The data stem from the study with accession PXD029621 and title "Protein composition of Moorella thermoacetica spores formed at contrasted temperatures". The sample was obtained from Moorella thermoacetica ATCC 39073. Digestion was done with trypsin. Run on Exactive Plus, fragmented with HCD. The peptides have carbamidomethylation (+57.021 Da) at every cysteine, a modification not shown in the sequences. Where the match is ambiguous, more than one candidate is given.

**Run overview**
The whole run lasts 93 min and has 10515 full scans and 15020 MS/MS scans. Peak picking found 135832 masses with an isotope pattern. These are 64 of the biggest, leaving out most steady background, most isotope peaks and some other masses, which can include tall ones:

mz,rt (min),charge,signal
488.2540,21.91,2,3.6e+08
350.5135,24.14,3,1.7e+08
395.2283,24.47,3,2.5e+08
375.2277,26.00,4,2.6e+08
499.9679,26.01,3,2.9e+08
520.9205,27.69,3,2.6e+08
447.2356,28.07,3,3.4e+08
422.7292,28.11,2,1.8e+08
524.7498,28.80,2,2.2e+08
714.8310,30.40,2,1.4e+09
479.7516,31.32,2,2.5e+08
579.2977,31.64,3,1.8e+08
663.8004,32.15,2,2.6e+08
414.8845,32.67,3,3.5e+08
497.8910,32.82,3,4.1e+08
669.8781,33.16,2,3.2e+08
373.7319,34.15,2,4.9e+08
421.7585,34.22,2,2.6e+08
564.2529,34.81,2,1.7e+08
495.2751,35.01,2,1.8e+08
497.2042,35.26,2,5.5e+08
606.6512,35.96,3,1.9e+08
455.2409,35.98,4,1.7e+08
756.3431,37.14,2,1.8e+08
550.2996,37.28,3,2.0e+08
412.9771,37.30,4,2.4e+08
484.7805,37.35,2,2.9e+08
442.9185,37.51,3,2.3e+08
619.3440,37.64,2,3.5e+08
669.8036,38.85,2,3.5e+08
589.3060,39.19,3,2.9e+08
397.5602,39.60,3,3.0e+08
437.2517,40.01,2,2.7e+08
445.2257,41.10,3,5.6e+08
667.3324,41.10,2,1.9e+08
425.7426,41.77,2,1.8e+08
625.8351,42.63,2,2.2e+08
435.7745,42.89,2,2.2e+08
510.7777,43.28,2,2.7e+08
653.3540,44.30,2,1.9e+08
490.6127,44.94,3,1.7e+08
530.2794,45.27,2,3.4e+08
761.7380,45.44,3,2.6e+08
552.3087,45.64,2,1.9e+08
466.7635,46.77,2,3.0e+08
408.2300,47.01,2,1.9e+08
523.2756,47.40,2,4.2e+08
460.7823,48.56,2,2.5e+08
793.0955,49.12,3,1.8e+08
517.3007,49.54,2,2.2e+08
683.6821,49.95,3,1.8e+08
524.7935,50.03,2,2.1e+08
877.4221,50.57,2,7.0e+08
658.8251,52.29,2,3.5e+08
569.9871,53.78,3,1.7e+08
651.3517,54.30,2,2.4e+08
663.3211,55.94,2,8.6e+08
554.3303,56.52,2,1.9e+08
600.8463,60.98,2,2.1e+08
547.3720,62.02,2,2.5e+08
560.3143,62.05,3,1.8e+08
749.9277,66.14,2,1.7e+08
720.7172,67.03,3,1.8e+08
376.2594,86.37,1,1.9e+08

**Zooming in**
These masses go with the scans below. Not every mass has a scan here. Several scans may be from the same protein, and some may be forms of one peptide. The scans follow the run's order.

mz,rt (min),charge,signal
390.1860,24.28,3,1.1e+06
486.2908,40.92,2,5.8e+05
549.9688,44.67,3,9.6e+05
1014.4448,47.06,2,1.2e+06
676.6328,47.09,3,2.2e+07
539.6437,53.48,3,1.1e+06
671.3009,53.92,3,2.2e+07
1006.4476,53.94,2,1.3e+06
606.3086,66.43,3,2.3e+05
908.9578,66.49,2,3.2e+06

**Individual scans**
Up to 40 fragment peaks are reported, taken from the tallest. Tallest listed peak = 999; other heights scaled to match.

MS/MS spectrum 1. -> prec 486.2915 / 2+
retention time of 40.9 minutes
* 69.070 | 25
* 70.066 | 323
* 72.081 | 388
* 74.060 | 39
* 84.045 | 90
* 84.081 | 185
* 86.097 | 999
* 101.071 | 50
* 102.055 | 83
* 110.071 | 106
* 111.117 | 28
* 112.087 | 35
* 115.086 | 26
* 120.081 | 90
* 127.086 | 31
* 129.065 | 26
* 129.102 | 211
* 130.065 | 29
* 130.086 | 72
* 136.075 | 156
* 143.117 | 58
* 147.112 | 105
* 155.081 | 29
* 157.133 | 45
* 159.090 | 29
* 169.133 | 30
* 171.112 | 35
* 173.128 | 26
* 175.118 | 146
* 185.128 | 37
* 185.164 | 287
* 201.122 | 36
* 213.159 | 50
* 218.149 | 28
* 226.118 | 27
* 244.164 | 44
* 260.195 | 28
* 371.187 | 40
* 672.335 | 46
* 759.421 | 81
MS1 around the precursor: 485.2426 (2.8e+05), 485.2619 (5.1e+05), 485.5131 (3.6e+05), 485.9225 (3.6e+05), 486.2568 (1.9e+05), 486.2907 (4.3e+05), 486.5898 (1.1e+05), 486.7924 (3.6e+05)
Likeliest peptide: VIDAIALEK
How sure: very likely, 85%
Protein: Bifunctional protein FolD (folD, Q2RIB4)
What each peak is:
- Imm-V, 72.081
- Imm-E-H2O, 84.045
- Imm-K-NH3, 84.081
- Imm-L/I, 86.097
- Imm-E, 102.055
- y1-H2O, 129.102
- y1-NH3, 130.086
- y1, 147.112
- int. AI-CO, 157.133
- int. AI, 185.128
- a2, 185.164
- b2, 213.159
- y7, 759.421

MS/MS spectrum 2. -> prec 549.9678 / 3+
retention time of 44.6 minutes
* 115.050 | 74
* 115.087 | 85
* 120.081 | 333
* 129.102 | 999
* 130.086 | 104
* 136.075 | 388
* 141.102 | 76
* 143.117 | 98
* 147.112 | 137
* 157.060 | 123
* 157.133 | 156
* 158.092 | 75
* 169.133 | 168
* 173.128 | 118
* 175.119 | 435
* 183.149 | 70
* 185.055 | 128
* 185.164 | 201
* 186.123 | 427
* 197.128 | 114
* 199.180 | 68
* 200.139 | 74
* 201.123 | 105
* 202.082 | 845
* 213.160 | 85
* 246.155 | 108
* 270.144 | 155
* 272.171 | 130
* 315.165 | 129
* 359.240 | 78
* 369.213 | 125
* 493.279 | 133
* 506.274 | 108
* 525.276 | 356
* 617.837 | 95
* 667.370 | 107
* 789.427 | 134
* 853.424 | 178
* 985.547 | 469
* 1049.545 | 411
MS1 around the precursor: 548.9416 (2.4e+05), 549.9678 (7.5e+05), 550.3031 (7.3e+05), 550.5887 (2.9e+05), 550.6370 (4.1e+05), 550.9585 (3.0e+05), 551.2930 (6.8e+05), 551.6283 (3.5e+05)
Likeliest peptide: SNIVGKPVAM(+31.99)M(+15.99)LLAR
How sure: very likely, 90%
Protein: Bifunctional protein FolD (folD, Q2RIB4)
What each peak is:
- y1-NH3, 158.092
- y1, 175.119
- b2-NH3, 185.055
- b2, 202.082
- y2, 246.155
- b3, 315.165
- y3, 359.240
- y9-CH4SO²⁺, 493.279
- y9²⁺, 525.276
- y11²⁺, 617.837
- y12²⁺, 667.370
- y7-CH4SO, 789.427
- y7, 853.424
- y9-CH4SO, 985.547
- y9, 1049.545

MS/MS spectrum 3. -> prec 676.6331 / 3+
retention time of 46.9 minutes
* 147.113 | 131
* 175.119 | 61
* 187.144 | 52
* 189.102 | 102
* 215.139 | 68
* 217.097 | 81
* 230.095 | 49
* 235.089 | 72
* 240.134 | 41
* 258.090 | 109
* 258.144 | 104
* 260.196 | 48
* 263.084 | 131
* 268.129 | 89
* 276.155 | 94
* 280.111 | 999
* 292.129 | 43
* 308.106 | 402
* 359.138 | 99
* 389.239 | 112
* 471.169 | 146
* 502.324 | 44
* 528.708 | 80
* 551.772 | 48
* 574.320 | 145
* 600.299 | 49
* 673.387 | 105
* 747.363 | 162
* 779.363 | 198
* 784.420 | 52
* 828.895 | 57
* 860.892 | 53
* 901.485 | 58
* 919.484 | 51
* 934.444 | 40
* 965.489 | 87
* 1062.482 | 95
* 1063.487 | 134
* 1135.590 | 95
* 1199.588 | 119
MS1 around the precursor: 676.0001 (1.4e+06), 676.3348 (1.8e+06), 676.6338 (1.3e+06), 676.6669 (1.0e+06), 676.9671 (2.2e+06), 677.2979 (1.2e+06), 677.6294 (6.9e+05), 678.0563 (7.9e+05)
Likeliest peptide: CFYPCTPHGCM(+15.99)VLLEK
How sure: near certain, 99%
Protein: Bifunctional protein FolD (folD, Q2RIB4)
What each peak is:
- y1, 147.113
- int. PC-CO, 230.095
- int. PC, 258.090
- y2-H2O, 258.144
- y2, 276.155
- a2, 280.111
- b2, 308.106
- int. PCT, 359.138
- y3, 389.239
- b3, 471.169
- y4, 502.324
- y9²⁺, 551.772
- y10²⁺, 600.299
- y13-CH4SO²⁺, 747.363
- y13²⁺, 779.363
- y14-CH4SO²⁺, 828.895
- y14²⁺, 860.892
- y8-CH4SO, 901.485
- y10-CH4SO, 1135.590
- y10, 1199.588

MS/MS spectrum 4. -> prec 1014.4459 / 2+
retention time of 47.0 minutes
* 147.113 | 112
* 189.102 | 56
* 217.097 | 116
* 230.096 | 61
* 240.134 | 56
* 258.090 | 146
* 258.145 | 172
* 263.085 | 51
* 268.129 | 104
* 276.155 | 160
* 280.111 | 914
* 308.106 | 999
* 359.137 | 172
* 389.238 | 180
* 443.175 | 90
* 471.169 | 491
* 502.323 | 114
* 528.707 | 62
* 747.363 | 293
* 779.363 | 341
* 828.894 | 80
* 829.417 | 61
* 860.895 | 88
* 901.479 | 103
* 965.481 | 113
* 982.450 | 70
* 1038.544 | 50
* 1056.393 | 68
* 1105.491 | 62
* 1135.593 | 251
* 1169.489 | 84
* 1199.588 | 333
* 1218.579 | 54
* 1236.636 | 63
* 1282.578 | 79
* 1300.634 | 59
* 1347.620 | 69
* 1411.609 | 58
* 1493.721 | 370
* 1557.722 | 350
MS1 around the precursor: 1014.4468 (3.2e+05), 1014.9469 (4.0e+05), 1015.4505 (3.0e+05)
Same neutral mass as scan 3, at another charge and at about the same time. The peaks in common include that scan's b3, y1, y2, y3, y4, y10, y13²⁺ and y14²⁺.
Likeliest peptide: CFYPCTPHGCM(+15.99)VLLEK
How sure: near certain, 99%
Protein: Bifunctional protein FolD (folD, Q2RIB4)
What each peak is:
- y1, 147.113
- int. PC-CO, 230.096
- int. PC, 258.090
- y2-H2O, 258.145
- y2, 276.155
- a2, 280.111
- b2, 308.106
- int. PCT, 359.137
- y3, 389.238
- a3, 443.175
- b3, 471.169
- y4, 502.323
- y13-CH4SO²⁺, 747.363
- y13²⁺, 779.363
- y14-CH4SO²⁺, 828.894
- y14²⁺, 860.895
- y8-CH4SO, 901.479
- y8, 965.481
- prec-CH4SO²⁺, 982.450
- y9-CH4SO, 1038.544
- y10-CH4SO, 1135.593
- y10, 1199.588
- y11-CH4SO, 1236.636
- y11, 1300.634
- y13-CH4SO, 1493.721
- y13, 1557.722

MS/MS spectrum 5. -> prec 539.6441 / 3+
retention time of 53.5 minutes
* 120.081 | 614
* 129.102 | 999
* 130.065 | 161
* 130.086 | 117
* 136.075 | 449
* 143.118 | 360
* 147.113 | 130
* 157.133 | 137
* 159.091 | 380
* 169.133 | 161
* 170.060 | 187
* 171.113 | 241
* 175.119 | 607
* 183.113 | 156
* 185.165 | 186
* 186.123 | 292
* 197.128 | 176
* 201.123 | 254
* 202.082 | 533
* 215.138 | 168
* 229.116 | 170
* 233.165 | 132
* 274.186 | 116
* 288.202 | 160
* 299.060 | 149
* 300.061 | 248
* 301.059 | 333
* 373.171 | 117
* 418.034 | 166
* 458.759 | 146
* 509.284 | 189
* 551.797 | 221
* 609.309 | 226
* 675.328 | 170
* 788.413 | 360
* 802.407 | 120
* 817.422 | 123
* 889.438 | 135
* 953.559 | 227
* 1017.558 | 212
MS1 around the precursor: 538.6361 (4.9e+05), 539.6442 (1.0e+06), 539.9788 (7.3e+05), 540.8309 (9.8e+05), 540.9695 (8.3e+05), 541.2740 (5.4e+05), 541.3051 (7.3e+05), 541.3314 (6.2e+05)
Likeliest peptide: no confident match

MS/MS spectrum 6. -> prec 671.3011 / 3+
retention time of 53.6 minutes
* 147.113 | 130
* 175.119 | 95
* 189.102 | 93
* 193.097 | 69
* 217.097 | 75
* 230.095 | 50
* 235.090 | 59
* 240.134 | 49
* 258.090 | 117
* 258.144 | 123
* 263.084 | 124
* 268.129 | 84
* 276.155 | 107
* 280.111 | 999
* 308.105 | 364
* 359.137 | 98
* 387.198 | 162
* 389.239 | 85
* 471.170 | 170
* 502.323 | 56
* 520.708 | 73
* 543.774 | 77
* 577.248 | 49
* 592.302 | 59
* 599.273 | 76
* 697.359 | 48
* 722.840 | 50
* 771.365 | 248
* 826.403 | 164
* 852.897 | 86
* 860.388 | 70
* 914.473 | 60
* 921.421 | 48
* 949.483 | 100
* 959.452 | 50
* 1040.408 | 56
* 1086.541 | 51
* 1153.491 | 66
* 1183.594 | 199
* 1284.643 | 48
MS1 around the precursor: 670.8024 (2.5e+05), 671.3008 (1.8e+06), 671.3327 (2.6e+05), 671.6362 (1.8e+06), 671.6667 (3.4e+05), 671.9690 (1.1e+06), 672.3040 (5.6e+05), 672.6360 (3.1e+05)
Compared with scan 4, this peptide measures about 16.00 Da lighter. Shared peaks include scan 4's b2, b3, y1, y2, y3 and y4. Moved by the same mass, divided by the ion's charge: scan 4's y8 to 949.483, y10 to 1183.594, y11 to 1284.643, y13²⁺ to 771.365, y14²⁺ to 852.897.
Likeliest peptide: CFYPCTPHGCMVLLEK
How sure: near certain, 99%
Protein: Bifunctional protein FolD (folD, Q2RIB4)
What each peak is:
- y1, 147.113
- int. PC-CO, 230.095
- int. PC, 258.090
- y2-H2O, 258.144
- y2, 276.155
- a2, 280.111
- b2, 308.105
- int. PCT, 359.137
- y3, 389.239
- b3, 471.170
- y4, 502.323
- y9²⁺, 543.774
- y10²⁺, 592.302
- y12²⁺, 722.840
- y13²⁺, 771.365
- y14²⁺, 852.897
- y8, 949.483
- y9, 1086.541
- y10, 1183.594
- y11, 1284.643

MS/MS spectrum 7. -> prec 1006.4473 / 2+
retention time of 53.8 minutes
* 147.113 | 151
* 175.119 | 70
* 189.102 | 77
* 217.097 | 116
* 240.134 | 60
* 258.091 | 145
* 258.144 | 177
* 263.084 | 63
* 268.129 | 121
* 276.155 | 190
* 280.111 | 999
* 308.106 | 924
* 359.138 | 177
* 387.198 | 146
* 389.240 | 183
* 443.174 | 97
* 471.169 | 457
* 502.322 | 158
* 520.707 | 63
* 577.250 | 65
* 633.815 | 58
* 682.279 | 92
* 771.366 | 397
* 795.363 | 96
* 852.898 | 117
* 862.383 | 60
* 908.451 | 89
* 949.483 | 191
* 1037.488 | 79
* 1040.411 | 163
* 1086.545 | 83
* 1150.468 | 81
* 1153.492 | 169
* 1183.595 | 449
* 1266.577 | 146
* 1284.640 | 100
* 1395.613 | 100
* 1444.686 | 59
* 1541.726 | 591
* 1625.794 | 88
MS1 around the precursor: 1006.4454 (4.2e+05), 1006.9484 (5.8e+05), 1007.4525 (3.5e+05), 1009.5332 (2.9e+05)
The same neutral mass as scan 6, in a different charge state and at about the same time. Recurring here: scan 6's y3, y4, y8, y9, y10, y11, y13²⁺ and y14²⁺.
Likeliest peptide: CFYPCTPHGCMVLLEK
How sure: near certain, 99%
Protein: Bifunctional protein FolD (folD, Q2RIB4)
What each peak is:
- y1, 147.113
- int. PC, 258.091
- y2-H2O, 258.144
- y2, 276.155
- a2, 280.111
- b2, 308.106
- int. PCT, 359.138
- y3, 389.240
- a3, 443.174
- b3, 471.169
- y4, 502.322
- y11-H2O²⁺, 633.815
- int. PHGCMV, 682.279
- y13²⁺, 771.366
- y14²⁺, 852.898
- y8, 949.483
- y9, 1086.545
- y10, 1183.595
- y11, 1284.640
- y12, 1444.686
- y13, 1541.726

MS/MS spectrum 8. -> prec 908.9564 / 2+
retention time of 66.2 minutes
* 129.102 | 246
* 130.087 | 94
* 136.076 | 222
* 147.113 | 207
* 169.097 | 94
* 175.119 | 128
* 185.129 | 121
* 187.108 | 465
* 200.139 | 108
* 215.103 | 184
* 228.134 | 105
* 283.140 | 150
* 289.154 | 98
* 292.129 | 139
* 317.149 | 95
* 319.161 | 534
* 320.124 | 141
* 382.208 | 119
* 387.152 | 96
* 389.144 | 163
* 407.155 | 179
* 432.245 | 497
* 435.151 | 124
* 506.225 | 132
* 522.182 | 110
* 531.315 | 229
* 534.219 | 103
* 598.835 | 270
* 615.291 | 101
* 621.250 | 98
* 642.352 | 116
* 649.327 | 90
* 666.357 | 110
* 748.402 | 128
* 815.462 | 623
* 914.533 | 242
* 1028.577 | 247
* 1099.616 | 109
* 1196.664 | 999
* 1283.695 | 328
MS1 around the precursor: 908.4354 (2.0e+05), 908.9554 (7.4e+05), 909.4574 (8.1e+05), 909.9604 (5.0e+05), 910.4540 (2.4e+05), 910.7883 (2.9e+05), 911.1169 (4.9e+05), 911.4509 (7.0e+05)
Likeliest peptide: DVDGFSPANVGNLVIGDK
How sure: near certain, 99%
Protein: Bifunctional protein FolD (folD, Q2RIB4)
What each peak is:
- y1-H2O, 129.102
- y1-NH3, 130.087
- y1, 147.113
- int. PA, 169.097
- a2, 187.108
- int. NL-CO, 200.139
- b2, 215.103
- int. NL, 228.134
- int. PAN, 283.140
- int. GFS, 292.129
- y3, 319.161
- int. DGF, 320.124
- int. PANV, 382.208
- b4, 387.152
- int. DGFS, 407.155
- y4, 432.245
- a5, 506.225
- y5, 531.315
- b5, 534.219
- y12²⁺, 598.835
- b6, 621.250
- y13²⁺, 642.352
- y8, 815.462
- y9, 914.533
- y10, 1028.577
- y11, 1099.616
- y12, 1196.664
- y13, 1283.695

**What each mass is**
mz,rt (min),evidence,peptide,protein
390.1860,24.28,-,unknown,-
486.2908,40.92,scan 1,VIDAIALEK,folD
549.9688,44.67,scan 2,SNIVGKPVAM(+31.99)M(+15.99)LLAR,folD
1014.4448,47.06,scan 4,CFYPCTPHGCM(+15.99)VLLEK,folD
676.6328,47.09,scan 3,CFYPCTPHGCM(+15.99)VLLEK,folD
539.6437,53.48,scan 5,unknown,-
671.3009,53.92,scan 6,CFYPCTPHGCMVLLEK,folD
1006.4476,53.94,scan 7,CFYPCTPHGCMVLLEK,folD
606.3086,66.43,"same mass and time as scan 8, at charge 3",DVDGFSPANVGNLVIGDK,folD
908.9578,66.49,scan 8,DVDGFSPANVGNLVIGDK,folD

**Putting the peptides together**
- Scans 1, 2, 3, 4, 6, 7 and 8: 4 peptides of Bifunctional protein FolD (folD, Q2RIB4). These scans cover residues 109-151 and 167-181 of its 280 residues.